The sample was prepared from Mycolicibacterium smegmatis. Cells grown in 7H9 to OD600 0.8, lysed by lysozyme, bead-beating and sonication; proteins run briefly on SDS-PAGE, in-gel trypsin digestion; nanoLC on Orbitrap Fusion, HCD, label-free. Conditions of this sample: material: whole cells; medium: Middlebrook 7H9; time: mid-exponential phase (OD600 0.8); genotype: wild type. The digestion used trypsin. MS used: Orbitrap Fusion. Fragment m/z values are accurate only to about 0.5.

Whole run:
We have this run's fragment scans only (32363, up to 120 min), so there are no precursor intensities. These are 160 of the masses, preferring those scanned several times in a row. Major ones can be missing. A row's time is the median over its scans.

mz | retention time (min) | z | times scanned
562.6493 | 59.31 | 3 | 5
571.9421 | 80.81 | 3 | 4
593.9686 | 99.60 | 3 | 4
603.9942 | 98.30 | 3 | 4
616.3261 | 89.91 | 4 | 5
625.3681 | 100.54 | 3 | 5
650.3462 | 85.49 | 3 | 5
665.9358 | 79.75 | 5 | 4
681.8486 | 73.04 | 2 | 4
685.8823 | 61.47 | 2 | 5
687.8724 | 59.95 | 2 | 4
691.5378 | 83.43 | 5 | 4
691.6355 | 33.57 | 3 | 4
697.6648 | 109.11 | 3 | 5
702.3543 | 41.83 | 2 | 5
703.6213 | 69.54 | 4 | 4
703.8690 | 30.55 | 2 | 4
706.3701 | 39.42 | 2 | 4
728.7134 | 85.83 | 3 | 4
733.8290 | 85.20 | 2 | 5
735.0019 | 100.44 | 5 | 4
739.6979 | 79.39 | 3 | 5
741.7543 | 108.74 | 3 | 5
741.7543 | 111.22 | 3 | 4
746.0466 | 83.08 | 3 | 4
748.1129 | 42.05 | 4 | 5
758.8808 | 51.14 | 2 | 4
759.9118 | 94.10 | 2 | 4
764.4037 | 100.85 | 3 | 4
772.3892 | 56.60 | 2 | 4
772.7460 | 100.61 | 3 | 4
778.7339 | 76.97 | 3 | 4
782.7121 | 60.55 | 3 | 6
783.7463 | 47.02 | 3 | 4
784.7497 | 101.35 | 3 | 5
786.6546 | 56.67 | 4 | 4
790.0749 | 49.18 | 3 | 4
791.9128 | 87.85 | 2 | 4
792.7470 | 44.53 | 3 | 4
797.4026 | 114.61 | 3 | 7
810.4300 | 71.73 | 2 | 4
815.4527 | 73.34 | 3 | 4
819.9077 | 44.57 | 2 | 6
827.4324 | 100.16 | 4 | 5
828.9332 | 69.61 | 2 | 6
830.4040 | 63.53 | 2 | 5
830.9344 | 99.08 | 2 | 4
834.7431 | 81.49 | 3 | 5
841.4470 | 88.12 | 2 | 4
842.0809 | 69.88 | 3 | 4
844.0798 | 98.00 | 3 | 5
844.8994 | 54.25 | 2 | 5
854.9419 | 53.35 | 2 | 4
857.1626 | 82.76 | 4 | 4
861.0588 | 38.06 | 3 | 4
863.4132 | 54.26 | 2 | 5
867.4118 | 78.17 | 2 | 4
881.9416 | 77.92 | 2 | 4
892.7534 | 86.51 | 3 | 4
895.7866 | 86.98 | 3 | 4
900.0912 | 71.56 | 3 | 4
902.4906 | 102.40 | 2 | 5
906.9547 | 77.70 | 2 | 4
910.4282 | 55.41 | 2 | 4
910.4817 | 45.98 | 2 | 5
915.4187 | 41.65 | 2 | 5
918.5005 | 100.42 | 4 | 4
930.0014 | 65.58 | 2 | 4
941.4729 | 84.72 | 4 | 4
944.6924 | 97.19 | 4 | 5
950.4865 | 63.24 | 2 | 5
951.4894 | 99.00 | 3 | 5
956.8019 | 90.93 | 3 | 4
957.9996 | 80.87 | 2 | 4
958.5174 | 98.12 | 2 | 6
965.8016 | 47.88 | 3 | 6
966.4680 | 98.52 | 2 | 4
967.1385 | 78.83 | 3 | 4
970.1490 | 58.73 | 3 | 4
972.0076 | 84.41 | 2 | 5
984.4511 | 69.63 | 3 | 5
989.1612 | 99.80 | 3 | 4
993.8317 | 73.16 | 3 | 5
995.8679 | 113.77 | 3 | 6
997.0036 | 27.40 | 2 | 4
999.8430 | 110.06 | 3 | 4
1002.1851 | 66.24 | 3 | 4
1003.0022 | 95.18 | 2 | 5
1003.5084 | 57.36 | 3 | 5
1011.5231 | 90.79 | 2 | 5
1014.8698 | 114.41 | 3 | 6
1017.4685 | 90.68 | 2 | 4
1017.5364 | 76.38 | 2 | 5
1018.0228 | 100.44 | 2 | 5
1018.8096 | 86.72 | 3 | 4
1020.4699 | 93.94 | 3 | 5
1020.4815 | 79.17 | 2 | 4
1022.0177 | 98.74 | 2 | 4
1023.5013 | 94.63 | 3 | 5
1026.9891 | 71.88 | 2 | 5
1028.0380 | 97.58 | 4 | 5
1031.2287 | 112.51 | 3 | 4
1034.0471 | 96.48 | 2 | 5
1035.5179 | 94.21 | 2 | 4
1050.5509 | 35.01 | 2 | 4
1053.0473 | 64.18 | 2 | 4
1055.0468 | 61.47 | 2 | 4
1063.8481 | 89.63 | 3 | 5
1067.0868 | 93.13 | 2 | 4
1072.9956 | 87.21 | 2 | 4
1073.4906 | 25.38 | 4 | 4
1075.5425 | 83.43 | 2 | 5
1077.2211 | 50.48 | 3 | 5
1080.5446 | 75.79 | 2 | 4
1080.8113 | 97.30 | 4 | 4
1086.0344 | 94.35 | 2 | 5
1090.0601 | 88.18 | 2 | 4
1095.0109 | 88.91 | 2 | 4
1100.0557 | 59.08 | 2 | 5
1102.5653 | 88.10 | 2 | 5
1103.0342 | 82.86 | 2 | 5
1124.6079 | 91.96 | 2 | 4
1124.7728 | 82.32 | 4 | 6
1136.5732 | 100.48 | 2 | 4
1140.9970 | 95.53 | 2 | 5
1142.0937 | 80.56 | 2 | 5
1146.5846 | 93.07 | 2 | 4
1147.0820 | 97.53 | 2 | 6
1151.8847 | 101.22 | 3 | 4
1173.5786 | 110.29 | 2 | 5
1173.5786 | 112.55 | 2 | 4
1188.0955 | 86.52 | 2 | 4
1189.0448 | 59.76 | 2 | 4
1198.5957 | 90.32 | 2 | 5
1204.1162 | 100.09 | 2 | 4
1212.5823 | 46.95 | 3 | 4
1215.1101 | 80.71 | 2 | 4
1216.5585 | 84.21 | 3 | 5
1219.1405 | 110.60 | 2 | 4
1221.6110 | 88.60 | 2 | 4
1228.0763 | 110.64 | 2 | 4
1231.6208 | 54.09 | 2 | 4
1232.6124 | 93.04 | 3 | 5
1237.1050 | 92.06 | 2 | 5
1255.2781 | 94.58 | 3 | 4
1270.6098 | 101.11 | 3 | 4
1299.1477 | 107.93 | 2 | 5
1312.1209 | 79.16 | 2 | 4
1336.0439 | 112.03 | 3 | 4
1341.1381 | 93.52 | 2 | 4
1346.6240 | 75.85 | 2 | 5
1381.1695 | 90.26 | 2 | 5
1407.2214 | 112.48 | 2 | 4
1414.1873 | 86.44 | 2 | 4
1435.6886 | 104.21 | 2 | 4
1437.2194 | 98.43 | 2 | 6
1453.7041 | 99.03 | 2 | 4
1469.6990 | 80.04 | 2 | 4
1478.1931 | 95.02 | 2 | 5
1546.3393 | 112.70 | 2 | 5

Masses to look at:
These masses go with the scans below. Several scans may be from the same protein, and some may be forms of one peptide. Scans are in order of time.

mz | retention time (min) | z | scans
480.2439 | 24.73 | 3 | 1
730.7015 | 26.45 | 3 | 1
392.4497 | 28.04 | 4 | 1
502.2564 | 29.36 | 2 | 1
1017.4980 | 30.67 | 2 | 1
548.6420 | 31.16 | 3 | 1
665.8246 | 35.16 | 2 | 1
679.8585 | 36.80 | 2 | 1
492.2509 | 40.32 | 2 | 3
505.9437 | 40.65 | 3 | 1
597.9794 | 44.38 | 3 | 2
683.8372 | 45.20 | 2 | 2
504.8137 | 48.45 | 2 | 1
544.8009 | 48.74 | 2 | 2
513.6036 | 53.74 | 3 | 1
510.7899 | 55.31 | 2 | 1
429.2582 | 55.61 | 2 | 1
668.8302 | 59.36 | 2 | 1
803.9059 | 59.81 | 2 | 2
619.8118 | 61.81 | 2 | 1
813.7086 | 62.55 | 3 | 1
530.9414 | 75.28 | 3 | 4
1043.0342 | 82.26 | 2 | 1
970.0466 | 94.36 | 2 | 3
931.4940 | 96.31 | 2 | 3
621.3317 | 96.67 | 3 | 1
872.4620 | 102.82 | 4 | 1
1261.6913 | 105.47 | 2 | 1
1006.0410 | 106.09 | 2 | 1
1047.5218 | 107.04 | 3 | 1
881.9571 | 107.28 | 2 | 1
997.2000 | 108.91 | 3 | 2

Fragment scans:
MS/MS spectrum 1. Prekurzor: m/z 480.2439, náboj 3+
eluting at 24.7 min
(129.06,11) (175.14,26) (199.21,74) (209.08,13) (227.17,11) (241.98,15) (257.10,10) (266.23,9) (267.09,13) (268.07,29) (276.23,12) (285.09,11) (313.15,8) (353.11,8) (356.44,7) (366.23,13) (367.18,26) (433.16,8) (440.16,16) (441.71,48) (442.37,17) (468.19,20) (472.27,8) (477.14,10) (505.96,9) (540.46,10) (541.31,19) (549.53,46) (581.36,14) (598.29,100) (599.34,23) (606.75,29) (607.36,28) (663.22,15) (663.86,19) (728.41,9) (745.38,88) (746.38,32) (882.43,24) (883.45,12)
Peaks accounted for:
| m/z | ion |
|---|---|
| 175.14 | y(1)+ |
| 199.21 | a(2)+ |
| 209.08 | b(2)-H2O+ |
| 227.17 | b(2)+ |
| 276.23 | y(2)+ |
| 441.71 | y(7)++ |
| 468.19 | b(5)-H2O+ or y(8)-H2O++ |
| 477.14 | y(8)++ |
| 505.96 | y(9)++ |
| 540.46 | y(10)-H2O++ |
| 541.31 | y(4)+ |
| 549.53 | y(10)++ |
| 581.36 | y(5)-NH3+ |
| 598.29 | y(5)+ |
| 599.34 | y(5)+ iso1 |
| 606.75 | y(11)++ |
| 663.22 | y(12)++ |
| 745.38 | y(6)+ |
| 746.38 | y(6)+ iso1 |
| 882.43 | y(7)+ |
| 883.45 | y(7)+ iso1 |
Interpretation: LLDSGAHFGHQTR [99%]
Source protein: Small ribosomal subunit protein uS2 (rpsB, A0QVB8)

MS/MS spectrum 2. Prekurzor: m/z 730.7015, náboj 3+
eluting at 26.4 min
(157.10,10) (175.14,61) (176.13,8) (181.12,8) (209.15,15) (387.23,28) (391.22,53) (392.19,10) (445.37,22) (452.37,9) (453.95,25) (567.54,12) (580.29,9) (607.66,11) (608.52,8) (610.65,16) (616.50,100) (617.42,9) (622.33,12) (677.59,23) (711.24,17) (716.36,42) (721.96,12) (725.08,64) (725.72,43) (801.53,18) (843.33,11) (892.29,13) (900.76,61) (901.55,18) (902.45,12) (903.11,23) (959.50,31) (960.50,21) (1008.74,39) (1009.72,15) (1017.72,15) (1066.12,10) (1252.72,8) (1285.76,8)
Peaks accounted for:
| m/z | ion |
|---|---|
| 157.10 | y(1)-H2O+ |
| 175.14 | y(1)+ |
| 387.23 | b(3)+ |
| 391.22 | y(3)+ |
| 392.19 | y(3)+ iso1 |
| 453.95 | b(7)++ |
| 616.50 | b(10)++ |
| 725.08 | parent-H2O+++ |
| 801.53 | y(7)+ |
| 843.33 | b(15)++ |
| 900.76 | b(16)++ |
| 959.50 | y(9)+ |
| 960.50 | y(9)+ iso1 |
| 1008.74 | b(18)++ |
| 1017.72 | y(18)++ |
Interpretation: RTEPHERPLDGTPVVDTDR [99%]
Source protein: Octanoyltransferase (lipB, A0R074)

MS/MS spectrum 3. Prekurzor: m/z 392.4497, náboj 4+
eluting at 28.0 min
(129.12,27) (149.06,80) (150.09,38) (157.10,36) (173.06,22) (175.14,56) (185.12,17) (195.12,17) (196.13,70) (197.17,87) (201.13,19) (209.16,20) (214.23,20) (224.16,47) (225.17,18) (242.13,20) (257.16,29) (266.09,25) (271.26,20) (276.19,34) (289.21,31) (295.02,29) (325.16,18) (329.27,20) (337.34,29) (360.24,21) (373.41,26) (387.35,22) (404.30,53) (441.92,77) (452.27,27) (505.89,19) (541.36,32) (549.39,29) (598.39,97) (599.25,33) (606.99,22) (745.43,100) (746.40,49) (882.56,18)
Against scan 1, this peptide measures about 128.06 Da heavier. Shared peaks include scan 1's y(4)+, y(5)+, y(6)+, y(7)+, y(7)++, y(9)++, y(10)++ and y(11)++.
Peaks accounted for:
| m/z | ion |
|---|---|
| 157.10 | y(1)-H2O+ |
| 175.14 | y(1)+ |
| 214.23 | a(2)+ |
| 224.16 | b(2)-H2O+ |
| 242.13 | b(2)+ |
| 271.26 | y(4)++ |
| 276.19 | y(2)+ |
| 295.02 | y(7)+++ |
| 337.34 | b(3)-H2O+ |
| 373.41 | y(6)++ |
| 404.30 | y(3)+ |
| 441.92 | y(7)++ |
| 452.27 | b(4)-H2O+ |
| 505.89 | y(9)++ |
| 541.36 | y(4)+ |
| 549.39 | y(10)++ |
| 598.39 | y(5)+ |
| 599.25 | y(5)+ iso1 |
| 606.99 | y(11)++ |
| 745.43 | y(6)+ |
| 746.40 | y(6)+ iso1 |
| 882.56 | y(7)+ |
Interpretation: QLLDSGAHFGHQTR [99%]
Source protein: Small ribosomal subunit protein uS2 (rpsB, A0QVB8)

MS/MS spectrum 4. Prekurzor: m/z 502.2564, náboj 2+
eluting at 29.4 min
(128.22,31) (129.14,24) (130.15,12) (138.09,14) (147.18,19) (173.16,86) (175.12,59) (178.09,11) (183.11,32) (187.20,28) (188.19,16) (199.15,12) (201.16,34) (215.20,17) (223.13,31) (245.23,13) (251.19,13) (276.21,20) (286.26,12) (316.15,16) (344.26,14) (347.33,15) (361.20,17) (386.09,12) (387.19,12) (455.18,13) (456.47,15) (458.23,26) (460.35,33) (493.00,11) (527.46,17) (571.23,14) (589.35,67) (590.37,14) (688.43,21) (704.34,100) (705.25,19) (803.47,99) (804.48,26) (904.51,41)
Peaks accounted for:
| m/z | ion |
|---|---|
| 173.16 | a(2)+ |
| 175.12 | y(1)+ |
| 183.11 | b(2)-H2O+ |
| 201.16 | b(2)+ |
| 361.20 | y(3)+ |
| 460.35 | y(4)+ |
| 589.35 | y(5)+ |
| 590.37 | y(5)+ iso1 |
| 704.34 | y(6)+ |
| 705.25 | y(6)+ iso1 |
| 803.47 | y(7)+ |
| 804.48 | y(7)+ iso1 |
| 904.51 | y(8)+ |
Interpretation: VTVDEVADR [99%]
Source protein: Octanoyltransferase (lipB, A0R074)

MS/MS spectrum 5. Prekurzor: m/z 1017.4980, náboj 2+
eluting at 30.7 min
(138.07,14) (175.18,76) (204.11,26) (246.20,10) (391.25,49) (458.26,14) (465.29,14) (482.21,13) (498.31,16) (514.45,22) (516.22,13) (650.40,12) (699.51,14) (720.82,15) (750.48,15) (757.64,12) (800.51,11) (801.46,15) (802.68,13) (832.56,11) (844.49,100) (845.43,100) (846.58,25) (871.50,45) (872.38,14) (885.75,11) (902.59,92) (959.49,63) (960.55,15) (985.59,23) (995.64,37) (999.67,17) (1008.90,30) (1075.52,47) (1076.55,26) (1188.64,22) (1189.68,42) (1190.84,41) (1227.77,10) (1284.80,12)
Compared with scan 2, this peptide measures about 156.10 Da lighter. Recurring here: that scan's y(1)+, y(3)+, y(7)+ and y(9)+.
Peaks accounted for:
| m/z | ion |
|---|---|
| 175.18 | y(1)+ |
| 391.25 | y(3)+ |
| 465.29 | b(4)+ |
| 750.48 | b(6)+ |
| 801.46 | y(7)+ |
| 902.59 | y(8)+ |
| 959.49 | y(9)+ |
| 960.55 | b(8)+ |
| 1075.52 | b(9)+ |
| 1076.55 | b(9)+ iso1 |
| 1284.80 | y(12)+ |
Interpretation: TEPHERPLDGTPVVDTDR [99%]
Source protein: Octanoyltransferase (lipB, A0R074)

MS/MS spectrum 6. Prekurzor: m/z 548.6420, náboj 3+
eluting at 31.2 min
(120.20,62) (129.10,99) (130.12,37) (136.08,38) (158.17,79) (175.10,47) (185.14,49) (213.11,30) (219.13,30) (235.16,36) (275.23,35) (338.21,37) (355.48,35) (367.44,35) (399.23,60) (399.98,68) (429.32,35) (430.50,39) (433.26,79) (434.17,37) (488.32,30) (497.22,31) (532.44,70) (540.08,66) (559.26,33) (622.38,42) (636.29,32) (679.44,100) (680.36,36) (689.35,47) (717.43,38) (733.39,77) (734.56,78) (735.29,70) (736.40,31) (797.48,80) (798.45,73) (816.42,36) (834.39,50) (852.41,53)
Peaks accounted for:
| m/z | ion |
|---|---|
| 120.20 | F immonium |
| 129.10 | y(1)-H2O+ |
| 275.23 | y(2)+ |
| 433.26 | y(4)+ |
| 497.22 | y(9)++ |
| 532.44 | y(5)+ |
| 622.38 | y(12)++ |
| 679.44 | y(6)+ |
| 680.36 | y(6)+ iso1 |
| 852.41 | b(9)+ |
Interpretation: ETVAHGGTVLFVGTKK [90%]
Source protein: Small ribosomal subunit protein uS2 (rpsB, A0QVB8)

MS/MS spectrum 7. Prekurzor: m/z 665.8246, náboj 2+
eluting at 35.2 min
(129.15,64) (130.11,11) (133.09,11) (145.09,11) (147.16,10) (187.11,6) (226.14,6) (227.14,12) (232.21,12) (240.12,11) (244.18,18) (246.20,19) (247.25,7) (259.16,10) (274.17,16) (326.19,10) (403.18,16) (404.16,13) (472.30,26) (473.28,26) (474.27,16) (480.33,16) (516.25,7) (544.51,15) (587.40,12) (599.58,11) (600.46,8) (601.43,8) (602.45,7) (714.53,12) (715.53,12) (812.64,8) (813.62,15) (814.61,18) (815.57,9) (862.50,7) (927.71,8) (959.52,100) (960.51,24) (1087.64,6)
Peaks accounted for:
| m/z | ion |
|---|---|
| 226.14 | b(2)-H2O+ |
| 227.14 | b(2)-NH3+ |
| 232.21 | y(2)+ |
| 244.18 | b(2)+ |
| 480.33 | y(8)++ |
| 544.51 | y(9)++ |
| 587.40 | y(5)+ |
| 862.50 | y(7)+ |
| 959.52 | y(8)+ |
| 960.51 | y(8)+ iso1 |
| 1087.64 | y(9)+ |
Interpretation: DQKPC[+57.0215]DLIEGR [99%]
Source protein: AMP-dependent synthetase and ligase (MSMEI_5255, I7FS83)

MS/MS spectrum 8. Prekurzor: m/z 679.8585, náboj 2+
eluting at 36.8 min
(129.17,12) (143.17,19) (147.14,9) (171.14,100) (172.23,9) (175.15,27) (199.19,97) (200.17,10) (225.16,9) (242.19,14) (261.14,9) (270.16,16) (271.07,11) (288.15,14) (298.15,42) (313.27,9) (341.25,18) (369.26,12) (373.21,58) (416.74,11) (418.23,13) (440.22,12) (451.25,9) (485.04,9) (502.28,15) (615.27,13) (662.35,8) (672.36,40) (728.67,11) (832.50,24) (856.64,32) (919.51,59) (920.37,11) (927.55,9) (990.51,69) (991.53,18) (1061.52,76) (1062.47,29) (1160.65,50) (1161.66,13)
Peaks accounted for:
| m/z | ion |
|---|---|
| 171.14 | a(2)+ |
| 175.15 | y(1)+ |
| 199.19 | b(2)+ |
| 270.16 | a(3)+ |
| 298.15 | b(3)+ |
| 341.25 | a(4)+ |
| 369.26 | b(4)+ |
| 373.21 | y(3)+ |
| 416.74 | y(7)++ |
| 440.22 | b(5)+ |
| 451.25 | y(8)-H2O++ |
| 502.28 | y(4)+ |
| 615.27 | y(5)+ |
| 672.36 | y(6)+ |
| 832.50 | y(7)+ |
| 919.51 | y(8)+ |
| 920.37 | y(8)+ iso1 |
| 990.51 | y(9)+ |
| 991.53 | y(9)+ iso1 |
| 1061.52 | y(10)+ |
| 1062.47 | y(10)+ iso1 |
| 1160.65 | y(11)+ |
| 1161.66 | y(11)+ iso1 |
Interpretation: VVVAASC[+57.0215]GIEPTR [99%]
Source protein: AMP-dependent synthetase and ligase (MSMEI_5255, I7FS83)

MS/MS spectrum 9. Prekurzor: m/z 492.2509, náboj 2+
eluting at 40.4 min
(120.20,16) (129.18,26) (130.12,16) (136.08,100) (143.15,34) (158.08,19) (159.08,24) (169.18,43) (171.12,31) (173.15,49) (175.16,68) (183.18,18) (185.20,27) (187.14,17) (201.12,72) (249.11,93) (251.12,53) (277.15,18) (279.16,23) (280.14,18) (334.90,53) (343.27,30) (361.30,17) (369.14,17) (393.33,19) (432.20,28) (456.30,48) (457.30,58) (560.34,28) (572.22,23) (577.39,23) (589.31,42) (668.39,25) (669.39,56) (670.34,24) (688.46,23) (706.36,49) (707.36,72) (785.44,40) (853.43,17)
Peaks accounted for:
| m/z | ion |
|---|---|
| 120.20 | F immonium |
| 158.08 | y(1)-NH3+ |
| 175.16 | y(1)+ |
| 249.11 | a(2)+ |
| 277.15 | b(2)+ |
| 361.30 | y(3)+ |
| 432.20 | y(4)+ |
| 560.34 | y(5)+ |
| 707.36 | y(6)+ |
Interpretation: YLFQAGER [99%]
Source protein: AMP-dependent synthetase and ligase (MSMEI_5255, I7FS83)

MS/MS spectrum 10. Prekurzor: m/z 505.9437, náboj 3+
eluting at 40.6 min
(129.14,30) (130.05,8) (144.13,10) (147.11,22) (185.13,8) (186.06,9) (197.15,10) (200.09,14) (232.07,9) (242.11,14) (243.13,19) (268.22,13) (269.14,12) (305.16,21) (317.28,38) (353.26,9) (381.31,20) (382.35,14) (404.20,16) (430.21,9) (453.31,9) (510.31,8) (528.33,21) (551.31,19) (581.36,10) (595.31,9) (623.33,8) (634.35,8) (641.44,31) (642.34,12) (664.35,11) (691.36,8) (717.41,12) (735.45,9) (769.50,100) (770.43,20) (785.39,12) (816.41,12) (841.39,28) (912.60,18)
Relative to scan 6, the neutral mass is about 128.09 Da lighter. Moved by the same mass: that scan's y(2)+ to 147.11 (y(1)+ here), y(4)+ to 305.16 (y(3)+ here), y(5)+ to 404.20 (y(4)+ here), y(6)+ to 551.31 (y(5)+ here).
Peaks accounted for:
| m/z | ion |
|---|---|
| 147.11 | y(1)+ |
| 305.16 | y(3)+ |
| 404.20 | y(4)+ |
| 551.31 | y(5)+ |
| 595.31 | b(6)+ |
| 664.35 | y(6)+ |
Interpretation: ETVAHGGTVLFVGTK [99%]
Source protein: Small ribosomal subunit protein uS2 (rpsB, A0QVB8)

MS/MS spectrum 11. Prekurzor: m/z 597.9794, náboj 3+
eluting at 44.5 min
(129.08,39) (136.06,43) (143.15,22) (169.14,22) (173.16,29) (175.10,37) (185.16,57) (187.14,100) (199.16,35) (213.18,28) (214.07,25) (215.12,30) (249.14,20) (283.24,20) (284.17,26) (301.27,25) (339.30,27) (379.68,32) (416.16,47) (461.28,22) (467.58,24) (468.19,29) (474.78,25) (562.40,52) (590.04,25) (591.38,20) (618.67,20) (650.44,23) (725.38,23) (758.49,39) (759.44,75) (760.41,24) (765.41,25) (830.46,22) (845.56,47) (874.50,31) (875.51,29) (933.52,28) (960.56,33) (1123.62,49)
Peaks accounted for:
| m/z | ion |
|---|---|
| 136.06 | Y immonium |
| 173.16 | b(2)+ |
| 175.10 | y(1)+ |
| 284.17 | b(3)-NH3+ |
| 301.27 | b(3)+ |
| 379.68 | y(7)++ |
| 461.28 | y(4)+ |
| 562.40 | y(5)+ |
| 758.49 | y(7)+ |
| 845.56 | y(8)+ |
| 960.56 | y(9)+ |
| 1123.62 | y(10)+ |
Interpretation: GDQAALIYDSPVTGTKR [99%]
Source protein: AMP-dependent synthetase and ligase (MSMEI_5255, I7FS83)

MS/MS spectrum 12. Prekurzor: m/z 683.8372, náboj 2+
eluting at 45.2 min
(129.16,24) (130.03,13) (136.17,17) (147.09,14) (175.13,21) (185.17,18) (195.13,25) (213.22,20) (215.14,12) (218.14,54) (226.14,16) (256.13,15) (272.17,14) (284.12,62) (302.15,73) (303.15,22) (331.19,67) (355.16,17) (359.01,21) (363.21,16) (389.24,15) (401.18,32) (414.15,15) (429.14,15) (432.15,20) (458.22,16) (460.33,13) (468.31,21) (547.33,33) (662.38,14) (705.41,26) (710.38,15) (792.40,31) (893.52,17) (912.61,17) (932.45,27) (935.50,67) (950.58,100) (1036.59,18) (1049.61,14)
Peaks accounted for:
| m/z | ion |
|---|---|
| 129.16 | y(1)-H2O+ |
| 136.17 | Y immonium |
| 147.09 | y(1)+ |
| 218.14 | b(2)+ |
| 331.19 | b(3)+ |
| 389.24 | y(3)+ |
| 414.15 | b(4)-H2O+ |
| 432.15 | b(4)+ |
| 460.33 | y(4)+ |
| 468.31 | y(8)++ |
| 547.33 | y(5)+ |
| 710.38 | y(6)+ |
| 935.50 | y(8)+ |
| 1036.59 | y(9)+ |
Interpretation: C[+57.0215]GLTPQYSALEK [99%]
Source protein: Glutathione peroxidase (MSMEI_5679, I7GFS6)

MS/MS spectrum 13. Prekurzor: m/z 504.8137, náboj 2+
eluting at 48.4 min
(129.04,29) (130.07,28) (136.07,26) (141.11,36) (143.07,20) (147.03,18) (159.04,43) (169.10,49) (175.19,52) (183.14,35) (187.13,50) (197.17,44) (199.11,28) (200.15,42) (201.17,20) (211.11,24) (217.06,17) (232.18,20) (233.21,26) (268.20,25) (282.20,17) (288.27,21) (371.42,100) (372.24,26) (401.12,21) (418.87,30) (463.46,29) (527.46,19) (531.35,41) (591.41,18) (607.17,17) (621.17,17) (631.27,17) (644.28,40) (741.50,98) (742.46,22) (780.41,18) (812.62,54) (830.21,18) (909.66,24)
Peaks accounted for:
| m/z | ion |
|---|---|
| 169.10 | a(2)+ |
| 175.19 | y(1)+ |
| 197.17 | b(2)+ |
| 268.20 | b(3)+ |
| 288.27 | y(2)+ |
| 371.42 | y(7)++ |
| 531.35 | y(5)+ |
| 644.28 | y(6)+ |
| 741.50 | y(7)+ |
| 742.46 | y(7)+ iso1 |
| 812.62 | y(8)+ |
| 909.66 | y(9)+ |
Interpretation: VPAPLAATLR [99%]
Source protein: GTPase HflX (hflX, A0QVY1)

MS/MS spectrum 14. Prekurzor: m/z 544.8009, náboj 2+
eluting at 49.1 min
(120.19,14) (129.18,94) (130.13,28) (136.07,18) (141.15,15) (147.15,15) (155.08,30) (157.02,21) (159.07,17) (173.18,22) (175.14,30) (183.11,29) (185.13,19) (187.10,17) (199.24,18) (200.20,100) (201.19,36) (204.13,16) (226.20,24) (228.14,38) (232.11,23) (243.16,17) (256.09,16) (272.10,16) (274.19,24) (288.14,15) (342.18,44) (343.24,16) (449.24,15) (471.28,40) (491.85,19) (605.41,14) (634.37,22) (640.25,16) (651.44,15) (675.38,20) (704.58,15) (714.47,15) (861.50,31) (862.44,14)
Peaks accounted for:
| m/z | ion |
|---|---|
| 129.18 | y(1)-H2O+ |
| 147.15 | y(1)+ |
| 187.10 | y(2)-NH3+ |
| 200.20 | a(2)+ |
| 204.13 | y(2)+ |
| 228.14 | b(2)+ |
| 342.18 | b(3)+ |
| 634.37 | y(6)+ |
| 640.25 | b(6)-NH3+ |
| 861.50 | y(8)+ |
| 862.44 | y(8)+ iso1 |
Interpretation: NINLTTLDGK [99%]
Source protein: Glutathione peroxidase (MSMEI_5679, I7GFS6)

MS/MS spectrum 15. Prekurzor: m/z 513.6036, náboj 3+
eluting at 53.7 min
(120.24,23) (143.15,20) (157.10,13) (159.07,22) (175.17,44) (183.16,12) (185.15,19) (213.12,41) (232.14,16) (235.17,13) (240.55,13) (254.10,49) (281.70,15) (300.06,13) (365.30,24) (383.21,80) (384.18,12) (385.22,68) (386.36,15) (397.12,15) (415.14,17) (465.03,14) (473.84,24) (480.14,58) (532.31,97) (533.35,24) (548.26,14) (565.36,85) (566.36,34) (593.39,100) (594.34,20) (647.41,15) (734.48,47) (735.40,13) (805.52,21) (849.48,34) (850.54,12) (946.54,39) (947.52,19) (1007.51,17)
Peaks accounted for:
| m/z | ion |
|---|---|
| 120.24 | F immonium |
| 157.10 | y(1)-H2O+ |
| 175.17 | y(1)+ |
| 254.10 | b(2)+ |
| 365.30 | b(3)-H2O+ |
| 383.21 | b(3)+ |
| 384.18 | b(3)+ iso1 |
| 385.22 | y(3)+ |
| 386.36 | y(3)+ iso1 |
| 473.84 | y(8)++ |
| 532.31 | y(4)+ |
| 533.35 | y(4)+ iso1 |
| 565.36 | a(5)+ |
| 593.39 | b(5)+ |
| 594.34 | b(5)+ iso1 |
| 647.41 | y(5)+ |
| 734.48 | y(6)+ |
| 735.40 | y(6)+ iso1 |
| 805.52 | b(7)+ |
| 849.48 | y(7)+ |
| 850.54 | y(7)+ iso1 |
| 946.54 | y(8)+ |
| 947.52 | y(8)+ iso1 |
| 1007.51 | b(9)+ |
Interpretation: RPEPLPDSDFPLR [99%]
Source protein: SnoaL-like domain-containing protein (MSMEI_2826, I7FCP2)

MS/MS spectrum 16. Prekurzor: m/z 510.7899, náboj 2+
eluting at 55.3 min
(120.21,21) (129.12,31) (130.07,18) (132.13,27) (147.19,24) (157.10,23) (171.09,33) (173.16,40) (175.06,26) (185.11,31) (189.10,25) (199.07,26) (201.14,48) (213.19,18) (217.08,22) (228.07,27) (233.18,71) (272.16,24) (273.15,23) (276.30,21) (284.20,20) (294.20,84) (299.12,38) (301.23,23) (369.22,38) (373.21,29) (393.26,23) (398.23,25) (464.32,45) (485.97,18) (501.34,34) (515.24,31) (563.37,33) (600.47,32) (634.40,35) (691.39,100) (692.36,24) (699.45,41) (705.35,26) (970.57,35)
Peaks accounted for:
| m/z | ion |
|---|---|
| 120.21 | F immonium |
| 129.12 | y(1)-H2O+ |
| 147.19 | y(1)+ |
| 189.10 | a(2)+ |
| 199.07 | b(2)-H2O+ |
| 217.08 | b(2)+ |
| 294.20 | y(2)+ |
| 369.22 | b(4)-H2O+ |
| 393.26 | y(3)+ |
| 464.32 | y(4)+ |
| 501.34 | parent-H2O++ |
| 563.37 | y(5)+ |
| 634.40 | y(6)+ |
| 691.39 | y(7)+ |
| 692.36 | y(7)+ iso1 |
Interpretation: ESIGAVAVFK [99%]
Source protein: AMP-dependent synthetase and ligase (MSMEI_5255, I7FS83)

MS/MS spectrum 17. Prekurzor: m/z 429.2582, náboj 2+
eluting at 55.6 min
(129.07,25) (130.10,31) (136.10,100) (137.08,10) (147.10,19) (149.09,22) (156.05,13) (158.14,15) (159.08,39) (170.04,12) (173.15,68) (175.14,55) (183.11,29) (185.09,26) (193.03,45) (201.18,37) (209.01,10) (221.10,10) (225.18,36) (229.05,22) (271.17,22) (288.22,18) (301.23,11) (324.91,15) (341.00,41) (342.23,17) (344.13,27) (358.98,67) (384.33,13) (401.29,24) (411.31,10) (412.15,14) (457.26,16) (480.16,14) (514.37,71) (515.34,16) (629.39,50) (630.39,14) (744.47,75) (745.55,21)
Peaks accounted for:
| m/z | ion |
|---|---|
| 158.14 | y(1)-NH3+ |
| 175.14 | y(1)+ |
| 201.18 | a(2)+ |
| 229.05 | b(2)+ |
| 271.17 | y(2)-NH3+ |
| 288.22 | y(2)+ |
| 344.13 | b(3)+ |
| 401.29 | y(3)+ |
| 457.26 | b(4)+ |
| 514.37 | y(4)+ |
| 515.34 | y(4)+ iso1 |
| 629.39 | y(5)+ |
| 630.39 | y(5)+ iso1 |
| 744.47 | y(6)+ |
| 745.55 | y(6)+ iso1 |
Interpretation: IDDILLR [99%]
Source protein: GCN5-related N-acetyltransferase (MSMEG_5221, A0R2S9)

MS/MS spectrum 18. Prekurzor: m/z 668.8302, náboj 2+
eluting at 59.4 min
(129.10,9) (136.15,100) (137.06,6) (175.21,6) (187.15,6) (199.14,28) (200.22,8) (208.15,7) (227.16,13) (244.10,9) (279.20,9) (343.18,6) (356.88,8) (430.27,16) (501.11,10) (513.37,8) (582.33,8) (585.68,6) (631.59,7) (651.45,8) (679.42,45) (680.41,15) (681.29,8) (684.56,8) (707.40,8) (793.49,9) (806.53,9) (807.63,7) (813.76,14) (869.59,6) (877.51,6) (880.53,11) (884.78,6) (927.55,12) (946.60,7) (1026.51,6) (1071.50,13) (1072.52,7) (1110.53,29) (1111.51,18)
Peaks accounted for:
| m/z | ion |
|---|---|
| 136.15 | Y immonium |
| 175.21 | y(1)+ |
| 199.14 | a(2)+ |
| 227.16 | b(2)+ |
| 582.33 | y(4)+ |
| 679.42 | y(5)+ |
| 680.41 | y(5)+ iso1 |
| 793.49 | y(6)+ |
| 880.53 | y(7)+ |
| 1110.53 | y(9)+ |
| 1111.51 | y(9)+ iso1 |
Interpretation: ILDDSNPPFYR [99%]
Source protein: AMP-dependent synthetase and ligase (MSMEI_5255, I7FS83)

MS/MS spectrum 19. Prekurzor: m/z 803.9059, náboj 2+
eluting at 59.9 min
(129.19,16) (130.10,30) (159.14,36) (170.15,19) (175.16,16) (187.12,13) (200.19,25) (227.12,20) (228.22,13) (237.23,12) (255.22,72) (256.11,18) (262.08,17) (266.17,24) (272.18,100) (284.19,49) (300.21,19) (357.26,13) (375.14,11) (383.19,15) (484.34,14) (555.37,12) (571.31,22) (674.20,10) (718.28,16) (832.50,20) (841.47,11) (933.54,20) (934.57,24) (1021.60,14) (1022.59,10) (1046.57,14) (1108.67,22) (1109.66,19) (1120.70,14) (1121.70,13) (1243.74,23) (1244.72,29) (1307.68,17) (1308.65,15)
Peaks accounted for:
| m/z | ion |
|---|---|
| 129.19 | y(1)-H2O+ |
| 130.10 | y(1)-NH3+ |
| 266.17 | y(2)-H2O+ |
| 272.18 | a(2)+ |
| 284.19 | y(2)+ |
| 300.21 | b(2)+ |
| 357.26 | b(3)+ |
| 383.19 | y(3)+ |
| 484.34 | y(4)+ |
| 571.31 | y(5)+ |
| 718.28 | y(6)+ |
| 832.50 | y(7)+ |
| 933.54 | y(8)+ |
| 1046.57 | y(9)+ |
| 1307.68 | y(12)+ |
| 1308.65 | y(12)+ iso1 |
Interpretation: WLGGM[+15.9949]LTNFSTVHK [99%]
Source protein: Small ribosomal subunit protein uS2 (rpsB, A0QVB8)

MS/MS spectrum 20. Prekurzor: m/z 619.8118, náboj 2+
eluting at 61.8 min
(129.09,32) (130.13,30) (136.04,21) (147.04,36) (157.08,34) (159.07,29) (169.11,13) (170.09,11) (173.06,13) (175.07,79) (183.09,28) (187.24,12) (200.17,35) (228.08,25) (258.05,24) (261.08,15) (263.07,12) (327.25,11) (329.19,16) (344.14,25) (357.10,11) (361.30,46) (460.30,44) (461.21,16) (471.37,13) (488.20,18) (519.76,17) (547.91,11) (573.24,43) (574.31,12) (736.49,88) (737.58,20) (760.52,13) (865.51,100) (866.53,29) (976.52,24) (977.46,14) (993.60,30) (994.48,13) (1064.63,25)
Peaks accounted for:
| m/z | ion |
|---|---|
| 136.04 | Y immonium |
| 147.04 | a(2)+ |
| 157.08 | b(2)-H2O+ or y(1)-H2O+ |
| 159.07 | W immonium |
| 175.07 | b(2)+ or y(1)+ |
| 228.08 | b(3)-H2O+ |
| 344.14 | y(2)-NH3+ |
| 357.10 | b(4)-NH3+ |
| 361.30 | y(2)+ |
| 460.30 | y(3)+ |
| 461.21 | y(3)+ iso1 |
| 573.24 | y(4)+ |
| 574.31 | y(4)+ iso1 |
| 736.49 | y(5)+ |
| 737.58 | y(5)+ iso1 |
| 865.51 | y(6)+ |
| 866.53 | y(6)+ iso1 |
| 976.52 | y(7)-NH3+ |
| 977.46 | y(7)-NH3+ iso1 |
| 993.60 | y(7)+ |
| 994.48 | y(7)+ iso1 |
| 1064.63 | y(8)+ |
Interpretation: SSAQEYLVWR [99%]
Source protein: SnoaL-like domain-containing protein (MSMEI_2826, I7FCP2)

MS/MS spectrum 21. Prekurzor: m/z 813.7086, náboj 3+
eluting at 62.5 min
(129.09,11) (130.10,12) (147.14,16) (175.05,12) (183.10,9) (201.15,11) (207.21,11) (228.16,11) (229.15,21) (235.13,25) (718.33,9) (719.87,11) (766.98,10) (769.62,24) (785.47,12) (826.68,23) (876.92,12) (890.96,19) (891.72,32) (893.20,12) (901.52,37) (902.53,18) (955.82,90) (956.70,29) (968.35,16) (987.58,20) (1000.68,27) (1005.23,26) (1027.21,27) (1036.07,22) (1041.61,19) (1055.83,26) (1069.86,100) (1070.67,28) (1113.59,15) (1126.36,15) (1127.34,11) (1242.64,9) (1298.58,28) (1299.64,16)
Peaks accounted for:
| m/z | ion |
|---|---|
| 175.05 | y(1)+ |
| 201.15 | a(2)+ |
| 229.15 | b(2)+ |
| 766.98 | y(12)++ |
| 785.47 | y(5)+ |
| 987.58 | y(7)+ |
| 1027.21 | y(17)++ |
| 1298.58 | y(10)+ |
| 1299.64 | y(10)+ iso1 |
Interpretation: LDGTSFATNPHPVDSDWHTWR [90%]
Source protein: GH16 domain-containing protein (MSMEI_0629, I7F688)

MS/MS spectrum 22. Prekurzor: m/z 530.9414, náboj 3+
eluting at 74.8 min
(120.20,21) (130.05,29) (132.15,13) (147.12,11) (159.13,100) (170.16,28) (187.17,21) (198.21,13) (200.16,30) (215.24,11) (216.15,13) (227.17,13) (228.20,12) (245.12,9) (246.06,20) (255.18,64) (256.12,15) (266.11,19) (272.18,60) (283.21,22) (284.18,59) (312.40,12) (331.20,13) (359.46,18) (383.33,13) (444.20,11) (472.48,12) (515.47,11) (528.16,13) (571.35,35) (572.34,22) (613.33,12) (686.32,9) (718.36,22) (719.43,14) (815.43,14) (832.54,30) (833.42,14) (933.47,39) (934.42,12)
Against scan 19, the neutral mass is about 15.99 Da lighter. Recurring here: scan 19's y(2)+, y(3)+, y(5)+, y(6)+, y(7)+ and y(8)+.
Peaks accounted for:
| m/z | ion |
|---|---|
| 120.20 | F immonium |
| 147.12 | y(1)+ |
| 159.13 | W immonium |
| 266.11 | y(2)-H2O+ |
| 272.18 | a(2)+ |
| 284.18 | y(2)+ |
| 383.33 | y(3)+ |
| 571.35 | y(5)+ |
| 718.36 | y(6)+ |
| 815.43 | y(7)-NH3+ |
| 832.54 | y(7)+ |
| 833.42 | y(7)+ iso1 |
| 933.47 | y(8)+ |
| 934.42 | y(8)+ iso1 |
Interpretation: WLGGMLTNFSTVHK [99%]
Source protein: Small ribosomal subunit protein uS2 (rpsB, A0QVB8)

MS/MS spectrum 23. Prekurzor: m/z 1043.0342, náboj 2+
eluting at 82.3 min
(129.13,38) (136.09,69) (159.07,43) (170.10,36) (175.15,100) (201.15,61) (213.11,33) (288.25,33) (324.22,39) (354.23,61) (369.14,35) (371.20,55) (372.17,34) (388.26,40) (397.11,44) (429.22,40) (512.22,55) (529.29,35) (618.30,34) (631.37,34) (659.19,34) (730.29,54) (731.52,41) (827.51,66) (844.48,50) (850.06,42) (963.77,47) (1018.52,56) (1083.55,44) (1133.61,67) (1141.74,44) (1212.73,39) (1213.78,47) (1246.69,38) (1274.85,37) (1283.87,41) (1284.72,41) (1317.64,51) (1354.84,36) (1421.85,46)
Peaks accounted for:
| m/z | ion |
|---|---|
| 159.07 | b(2)+ |
| 175.15 | y(1)+ |
| 288.25 | y(2)+ |
| 371.20 | b(4)-NH3+ |
| 388.26 | b(4)+ |
| 631.37 | y(5)+ |
| 730.29 | y(6)+ |
| 827.51 | y(7)+ |
| 1083.55 | y(10)+ |
| 1421.85 | y(14)+ |
Interpretation: ASQTFEPAGLAGQPVDEVLR [90%]
Source protein: Transcriptional regulator, TetR family (MSMEI_4044, I7G4G5)

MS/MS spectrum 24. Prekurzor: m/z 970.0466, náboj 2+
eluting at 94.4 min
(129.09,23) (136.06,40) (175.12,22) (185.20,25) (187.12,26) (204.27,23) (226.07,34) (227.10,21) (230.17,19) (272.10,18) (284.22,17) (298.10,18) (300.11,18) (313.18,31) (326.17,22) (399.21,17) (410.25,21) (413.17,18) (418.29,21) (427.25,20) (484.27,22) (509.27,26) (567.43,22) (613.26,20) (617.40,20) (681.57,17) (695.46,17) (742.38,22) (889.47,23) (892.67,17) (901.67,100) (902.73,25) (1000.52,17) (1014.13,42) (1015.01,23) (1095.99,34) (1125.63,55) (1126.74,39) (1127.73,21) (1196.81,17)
Peaks accounted for:
| m/z | ion |
|---|---|
| 129.09 | y(1)-H2O+ |
| 230.17 | b(2)+ |
| 313.18 | b(3)-H2O+ |
| 427.25 | b(4)-NH3+ |
| 484.27 | b(5)-NH3+ |
| 613.26 | b(6)-NH3+ |
| 617.40 | y(6)+ |
| 1125.63 | y(12)+ |
| 1126.74 | y(12)+ iso1 |
| 1196.81 | y(13)+ |
Interpretation: QTTLGELAPGAALVVNVASK [60%]
Source protein: Glutathione peroxidase (MSMEI_5679, I7GFS6), if the peptide is right

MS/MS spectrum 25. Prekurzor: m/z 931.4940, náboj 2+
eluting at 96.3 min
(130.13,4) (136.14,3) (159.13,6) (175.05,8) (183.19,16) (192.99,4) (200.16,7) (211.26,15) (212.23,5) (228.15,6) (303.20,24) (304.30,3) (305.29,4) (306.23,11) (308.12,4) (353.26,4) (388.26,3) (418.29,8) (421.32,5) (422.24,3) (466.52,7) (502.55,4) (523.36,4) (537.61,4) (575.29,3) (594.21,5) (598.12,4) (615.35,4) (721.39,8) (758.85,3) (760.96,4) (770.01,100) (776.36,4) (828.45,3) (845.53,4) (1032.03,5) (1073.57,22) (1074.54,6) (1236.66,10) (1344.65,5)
Peaks accounted for:
| m/z | ion |
|---|---|
| 159.13 | W immonium |
| 175.05 | y(1)+ |
| 183.19 | a(2)+ |
| 211.26 | b(2)+ |
| 303.20 | y(2)+ |
| 306.23 | b(3)-H2O+ |
| 418.29 | y(3)+ |
| 421.32 | b(4)+ |
| 575.29 | b(6)+ |
| 721.39 | y(13)++ |
| 760.96 | y(14)-H2O++ |
| 770.01 | y(14)++ |
| 776.36 | y(6)+ |
| 1073.57 | y(9)+ |
| 1074.54 | y(9)+ iso1 |
| 1344.65 | y(12)+ |
Interpretation: LPLPPGTLPTVWGDDQR [99%]
Source protein: AMP-dependent synthetase and ligase (MSMEI_5255, I7FS83)

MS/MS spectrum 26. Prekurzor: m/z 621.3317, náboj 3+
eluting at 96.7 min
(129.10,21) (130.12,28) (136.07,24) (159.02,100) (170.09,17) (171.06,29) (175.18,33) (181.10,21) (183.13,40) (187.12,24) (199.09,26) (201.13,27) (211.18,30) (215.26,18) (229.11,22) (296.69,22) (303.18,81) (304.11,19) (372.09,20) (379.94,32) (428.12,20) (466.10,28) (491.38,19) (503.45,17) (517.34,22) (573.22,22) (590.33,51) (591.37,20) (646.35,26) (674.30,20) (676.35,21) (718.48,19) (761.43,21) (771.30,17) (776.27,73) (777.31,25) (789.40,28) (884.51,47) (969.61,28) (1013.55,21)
The same neutral mass as scan 25, in a different charge state and at about the same time. Shared peaks include scan 25's b(2)+, y(1)+, y(2)+ and y(6)+.
Peaks accounted for:
| m/z | ion |
|---|---|
| 159.02 | W immonium |
| 175.18 | y(1)+ |
| 183.13 | a(2)+ |
| 211.18 | b(2)+ |
| 303.18 | y(2)+ |
| 573.22 | y(5)-NH3+ |
| 590.33 | y(5)+ |
| 591.37 | y(5)+ iso1 |
| 676.35 | b(7)+ |
| 776.27 | y(6)+ |
| 777.31 | y(6)+ iso1 |
| 789.40 | b(8)+ |
| 969.61 | b(10)-H2O+ |
Interpretation: LPLPPGTLPTVWGDDQR [90%]
Source protein: AMP-dependent synthetase and ligase (MSMEI_5255, I7FS83)

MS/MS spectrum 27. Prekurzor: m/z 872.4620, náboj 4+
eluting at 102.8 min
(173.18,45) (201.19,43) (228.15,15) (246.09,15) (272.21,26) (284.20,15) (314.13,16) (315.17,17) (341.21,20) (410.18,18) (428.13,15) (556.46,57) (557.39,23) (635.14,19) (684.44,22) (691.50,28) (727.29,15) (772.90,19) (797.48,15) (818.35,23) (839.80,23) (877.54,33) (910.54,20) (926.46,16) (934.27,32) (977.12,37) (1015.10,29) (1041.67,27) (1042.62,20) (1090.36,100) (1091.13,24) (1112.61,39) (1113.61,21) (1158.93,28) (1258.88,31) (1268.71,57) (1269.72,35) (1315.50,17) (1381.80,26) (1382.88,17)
Peaks accounted for:
| m/z | ion |
|---|---|
| 173.18 | a(2)+ |
| 201.19 | b(2)+ |
| 272.21 | y(2)+ |
| 284.20 | b(3)-H2O+ |
| 341.21 | b(4)-H2O+ |
| 556.46 | y(5)+ |
| 557.39 | y(5)+ iso1 |
| 635.14 | y(12)++ |
| 684.44 | y(6)+ |
| 691.50 | y(13)++ |
| 727.29 | y(21)+++ |
| 772.90 | y(22)+++ |
| 797.48 | y(7)+ |
| 839.80 | y(24)+++ |
| 877.54 | y(25)+++ |
| 910.54 | y(26)+++ |
| 926.46 | y(8)+ |
| 934.27 | y(27)+++ |
| 977.12 | y(28)+++ |
| 1041.67 | y(9)+ or y(20)++ |
| 1090.36 | y(21)++ |
| 1112.61 | y(10)+ |
| 1113.61 | y(10)+ iso1 |
| 1158.93 | y(22)++ |
| 1258.88 | y(24)++ |
| 1268.71 | y(12)+ |
| 1269.72 | y(12)+ iso1 |
| 1315.50 | y(25)++ |
| 1381.80 | y(13)+ |
| 1382.88 | y(13)+ iso1 |
Interpretation: LSTGSIEAVLAEHPAVAEC[+57.0215]AVIGVADELKGQVPR [99%]
Source protein: AMP-dependent synthetase and ligase (MSMEI_5255, I7FS83)

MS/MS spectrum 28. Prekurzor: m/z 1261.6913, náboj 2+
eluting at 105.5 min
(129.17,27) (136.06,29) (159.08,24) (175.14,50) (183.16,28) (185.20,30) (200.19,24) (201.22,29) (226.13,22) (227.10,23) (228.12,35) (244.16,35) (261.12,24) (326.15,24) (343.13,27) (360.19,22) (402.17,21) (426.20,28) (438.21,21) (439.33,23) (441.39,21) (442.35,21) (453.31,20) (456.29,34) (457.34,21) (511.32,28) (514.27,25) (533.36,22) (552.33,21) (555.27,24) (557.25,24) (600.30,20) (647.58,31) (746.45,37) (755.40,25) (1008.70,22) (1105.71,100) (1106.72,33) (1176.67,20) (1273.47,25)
Peaks accounted for:
| m/z | ion |
|---|---|
| 129.17 | y(1)-H2O+ |
| 136.06 | Y immonium |
| 183.16 | b(2)-H2O+ |
| 201.22 | b(2)+ |
| 261.12 | y(2)+ |
| 343.13 | y(3)-NH3+ |
| 360.19 | y(3)+ |
| 555.27 | y(5)-NH3+ |
| 557.25 | b(5)+ |
| 755.40 | b(7)+ |
| 1008.70 | y(9)+ |
| 1105.71 | y(10)+ |
| 1106.72 | y(10)+ iso1 |
| 1176.67 | y(11)+ |
Interpretation: TVINEVVAEYDIAPPPELLVVNK [90%]
Source protein: GTPase HflX (hflX, A0QVY1)

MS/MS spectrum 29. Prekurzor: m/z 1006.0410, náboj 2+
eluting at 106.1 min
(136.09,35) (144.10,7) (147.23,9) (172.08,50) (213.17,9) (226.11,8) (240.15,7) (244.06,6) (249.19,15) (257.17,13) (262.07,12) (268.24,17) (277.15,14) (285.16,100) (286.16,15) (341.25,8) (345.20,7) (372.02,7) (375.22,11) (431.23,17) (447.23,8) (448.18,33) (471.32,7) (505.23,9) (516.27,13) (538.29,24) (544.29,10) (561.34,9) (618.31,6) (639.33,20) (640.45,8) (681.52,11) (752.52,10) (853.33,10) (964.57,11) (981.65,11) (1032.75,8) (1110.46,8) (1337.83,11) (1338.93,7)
Peaks accounted for:
| m/z | ion |
|---|---|
| 136.09 | Y immonium |
| 144.10 | a(2)+ |
| 147.23 | y(1)+ |
| 172.08 | b(2)+ |
| 244.06 | y(2)-H2O+ |
| 257.17 | a(3)+ |
| 262.07 | y(2)+ |
| 268.24 | b(3)-NH3+ |
| 285.16 | b(3)+ |
| 375.22 | y(3)+ |
| 431.23 | b(4)-NH3+ |
| 448.18 | b(4)+ |
| 538.29 | y(4)+ |
| 544.29 | b(5)-NH3+ |
| 561.34 | b(5)+ |
| 639.33 | y(5)+ |
| 640.45 | y(5)+ iso1 |
| 752.52 | y(6)+ |
| 853.33 | y(7)+ |
| 964.57 | y(8)-NH3+ |
| 981.65 | y(8)+ |
| 1337.83 | y(11)+ |
| 1338.93 | y(11)+ iso1 |
Interpretation: NGIYIIDLQQTLTYIDK [99%]
Source protein: Small ribosomal subunit protein uS2 (rpsB, A0QVB8)

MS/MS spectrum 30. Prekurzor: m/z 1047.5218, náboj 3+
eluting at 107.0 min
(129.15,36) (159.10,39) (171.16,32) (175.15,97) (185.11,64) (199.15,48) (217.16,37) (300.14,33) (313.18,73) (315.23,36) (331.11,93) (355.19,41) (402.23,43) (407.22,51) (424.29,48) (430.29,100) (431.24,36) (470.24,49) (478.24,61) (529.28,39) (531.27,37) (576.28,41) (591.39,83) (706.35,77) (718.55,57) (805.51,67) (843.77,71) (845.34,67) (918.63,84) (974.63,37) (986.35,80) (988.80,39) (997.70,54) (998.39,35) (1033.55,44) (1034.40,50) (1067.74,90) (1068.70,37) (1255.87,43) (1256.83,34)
Peaks accounted for:
| m/z | ion |
|---|---|
| 159.10 | W immonium |
| 175.15 | y(1)+ |
| 217.16 | b(2)+ |
| 331.11 | b(3)+ |
| 430.29 | b(4)+ |
| 431.24 | b(4)+ iso1 |
| 529.28 | b(5)+ |
| 718.55 | y(6)+ |
| 843.77 | y(14)++ |
| 986.35 | y(17)++ |
| 1067.74 | y(9)+ |
| 1068.70 | y(9)+ iso1 |
| 1255.87 | y(11)+ |
| 1256.83 | y(11)+ iso1 |
Interpretation: DTNVVTPSGLDAPGMPFWSTPHDLAVIFR [90%]
Source protein: D-alanyl-D-alanine carboxypeptidase (MSMEG_2433, A0QV35)

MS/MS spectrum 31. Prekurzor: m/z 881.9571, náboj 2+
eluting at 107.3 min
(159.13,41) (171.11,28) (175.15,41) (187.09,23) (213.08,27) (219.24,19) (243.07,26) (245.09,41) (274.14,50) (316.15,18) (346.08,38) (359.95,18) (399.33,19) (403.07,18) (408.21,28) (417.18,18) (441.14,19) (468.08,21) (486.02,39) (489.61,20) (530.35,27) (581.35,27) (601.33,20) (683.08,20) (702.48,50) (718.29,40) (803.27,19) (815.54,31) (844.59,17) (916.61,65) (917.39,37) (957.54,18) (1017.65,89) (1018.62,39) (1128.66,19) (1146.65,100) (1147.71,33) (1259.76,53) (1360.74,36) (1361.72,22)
Peaks accounted for:
| m/z | ion |
|---|---|
| 159.13 | b(2)+ |
| 175.15 | y(1)+ |
| 274.14 | b(3)+ |
| 399.33 | y(3)-H2O+ |
| 403.07 | b(4)+ |
| 417.18 | y(3)+ |
| 530.35 | y(4)+ |
| 601.33 | y(5)+ |
| 702.48 | y(6)+ |
| 803.27 | y(14)++ |
| 815.54 | y(7)+ |
| 916.61 | y(8)+ |
| 1017.65 | y(9)+ |
| 1018.62 | y(9)+ iso1 |
| 1128.66 | y(10)-H2O+ |
| 1146.65 | y(10)+ |
| 1147.71 | y(10)+ iso1 |
| 1259.76 | y(11)+ |
| 1360.74 | y(12)+ |
| 1361.72 | y(12)+ iso1 |
Interpretation: SADETLETTITALLER [99%]
Source protein: SnoaL-like domain-containing protein (MSMEI_2826, I7FCP2)

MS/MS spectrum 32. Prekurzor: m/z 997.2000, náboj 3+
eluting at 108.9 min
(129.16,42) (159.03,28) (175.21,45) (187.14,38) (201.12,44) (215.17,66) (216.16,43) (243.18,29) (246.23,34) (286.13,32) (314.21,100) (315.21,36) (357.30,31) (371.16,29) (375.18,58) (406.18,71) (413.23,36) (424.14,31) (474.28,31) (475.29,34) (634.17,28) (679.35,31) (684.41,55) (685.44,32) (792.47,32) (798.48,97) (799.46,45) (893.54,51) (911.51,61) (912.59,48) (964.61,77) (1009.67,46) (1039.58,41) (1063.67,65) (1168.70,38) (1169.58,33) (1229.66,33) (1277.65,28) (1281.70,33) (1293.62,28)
Peaks accounted for:
| m/z | ion |
|---|---|
| 175.21 | y(1)+ |
| 679.35 | y(5)+ |
| 792.47 | y(6)+ |
| 893.54 | y(7)+ |
| 964.61 | y(8)+ |
| 1063.67 | y(9)+ |
| 1168.70 | y(21)++ |
| 1277.65 | y(11)+ |
| 1293.62 | b(25)-H2O++ or b(25)-NH3++ |
Interpretation: LGLNAGKPITSSTLTEEDVVATIEYLVR [90%]
Source protein: DNA-directed RNA polymerase subunit beta (rpoB, P60281)

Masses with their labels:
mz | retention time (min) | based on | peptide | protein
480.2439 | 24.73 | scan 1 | LLDSGAHFGHQTR | rpsB
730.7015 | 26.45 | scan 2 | RTEPHERPLDGTPVVDTDR | lipB
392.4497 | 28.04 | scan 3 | QLLDSGAHFGHQTR | rpsB
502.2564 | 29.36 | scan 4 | VTVDEVADR | lipB
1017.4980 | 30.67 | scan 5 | TEPHERPLDGTPVVDTDR | lipB
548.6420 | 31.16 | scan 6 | ETVAHGGTVLFVGTKK | rpsB
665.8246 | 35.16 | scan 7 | DQKPC[+57.0215]DLIEGR | AMP-dependent synthetase and ligase (I7FS83)
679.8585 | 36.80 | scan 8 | VVVAASC[+57.0215]GIEPTR | AMP-dependent synthetase and ligase (I7FS83)
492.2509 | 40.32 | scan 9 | YLFQAGER | AMP-dependent synthetase and ligase (I7FS83)
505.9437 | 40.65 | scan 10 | ETVAHGGTVLFVGTK | rpsB
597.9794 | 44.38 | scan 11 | GDQAALIYDSPVTGTKR | AMP-dependent synthetase and ligase (I7FS83)
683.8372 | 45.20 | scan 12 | C[+57.0215]GLTPQYSALEK | Glutathione peroxidase (I7GFS6)
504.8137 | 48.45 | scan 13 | VPAPLAATLR | hflX
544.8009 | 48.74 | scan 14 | NINLTTLDGK | Glutathione peroxidase (I7GFS6)
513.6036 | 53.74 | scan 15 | RPEPLPDSDFPLR | SnoaL-like domain-containing protein (I7FCP2)
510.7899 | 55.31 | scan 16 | ESIGAVAVFK | AMP-dependent synthetase and ligase (I7FS83)
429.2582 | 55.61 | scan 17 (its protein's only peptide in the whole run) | IDDILLR | GCN5-related N-acetyltransferase (A0R2S9) (rests on one peptide)
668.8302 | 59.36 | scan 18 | ILDDSNPPFYR | AMP-dependent synthetase and ligase (I7FS83)
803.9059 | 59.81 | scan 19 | WLGGM[+15.9949]LTNFSTVHK | rpsB
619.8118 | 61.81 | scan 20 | SSAQEYLVWR | SnoaL-like domain-containing protein (I7FCP2)
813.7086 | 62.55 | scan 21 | LDGTSFATNPHPVDSDWHTWR | GH16 domain-containing protein (I7F688)
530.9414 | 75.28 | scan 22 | WLGGMLTNFSTVHK | rpsB
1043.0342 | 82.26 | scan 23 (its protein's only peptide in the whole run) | ASQTFEPAGLAGQPVDEVLR | Transcriptional regulator, TetR family (I7G4G5) (rests on one peptide)
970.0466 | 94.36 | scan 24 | QTTLGELAPGAALVVNVASK (uncertain) | Glutathione peroxidase (I7GFS6), if the peptide is right
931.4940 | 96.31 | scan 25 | LPLPPGTLPTVWGDDQR | AMP-dependent synthetase and ligase (I7FS83)
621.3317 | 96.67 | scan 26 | LPLPPGTLPTVWGDDQR | AMP-dependent synthetase and ligase (I7FS83)
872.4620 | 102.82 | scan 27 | LSTGSIEAVLAEHPAVAEC[+57.0215]AVIGVADELKGQVPR | AMP-dependent synthetase and ligase (I7FS83)
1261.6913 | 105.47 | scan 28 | TVINEVVAEYDIAPPPELLVVNK | hflX
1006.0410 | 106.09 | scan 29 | NGIYIIDLQQTLTYIDK | rpsB
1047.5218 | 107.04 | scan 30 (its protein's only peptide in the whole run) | DTNVVTPSGLDAPGMPFWSTPHDLAVIFR | D-alanyl-D-alanine carboxypeptidase (A0QV35) (rests on one peptide)
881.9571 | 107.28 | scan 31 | SADETLETTITALLER | SnoaL-like domain-containing protein (I7FCP2)
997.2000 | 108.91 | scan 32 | LGLNAGKPITSSTLTEEDVVATIEYLVR | rpoB

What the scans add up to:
- Scans 1, 3, 6, 10, 19, 22 and 29: 6 peptides of Small ribosomal subunit protein uS2 (rpsB, A0QVB8). These scans cover residues 8-21, 36-52, 59-74 and 96-109 of its 277 residues.
- Scans 2, 4 and 5: 3 peptides of Octanoyltransferase (lipB, A0R074). These scans cover residues 57-75 and 196-204 of its 228 residues.
- Scans 7, 8, 9, 11, 16, 18, 25, 26 and 27: 8 peptides of AMP-dependent synthetase and ligase (MSMEI_5255, I7FS83). These scans cover residues 35-45, 67-83, 159-171, 199-209, 360-367, 445-461, 505-538 and 562-571 of its 623 residues.
- Scans 12 and 14: 2 peptides of Glutathione peroxidase (MSMEI_5679, I7GFS6). These scans cover residues 5-14 and 35-46 of its 161 residues. Scan 24 may belong here too.
- Scans 13 and 28: 2 peptides of GTPase HflX (hflX, A0QVY1). These scans cover residues 348-370 and 455-464 of its 470 residues.
- Scans 15, 20 and 31: 3 peptides of SnoaL-like domain-containing protein (MSMEI_2826, I7FCP2). These scans cover residues 21-36, 133-145 and 149-158 of its 206 residues.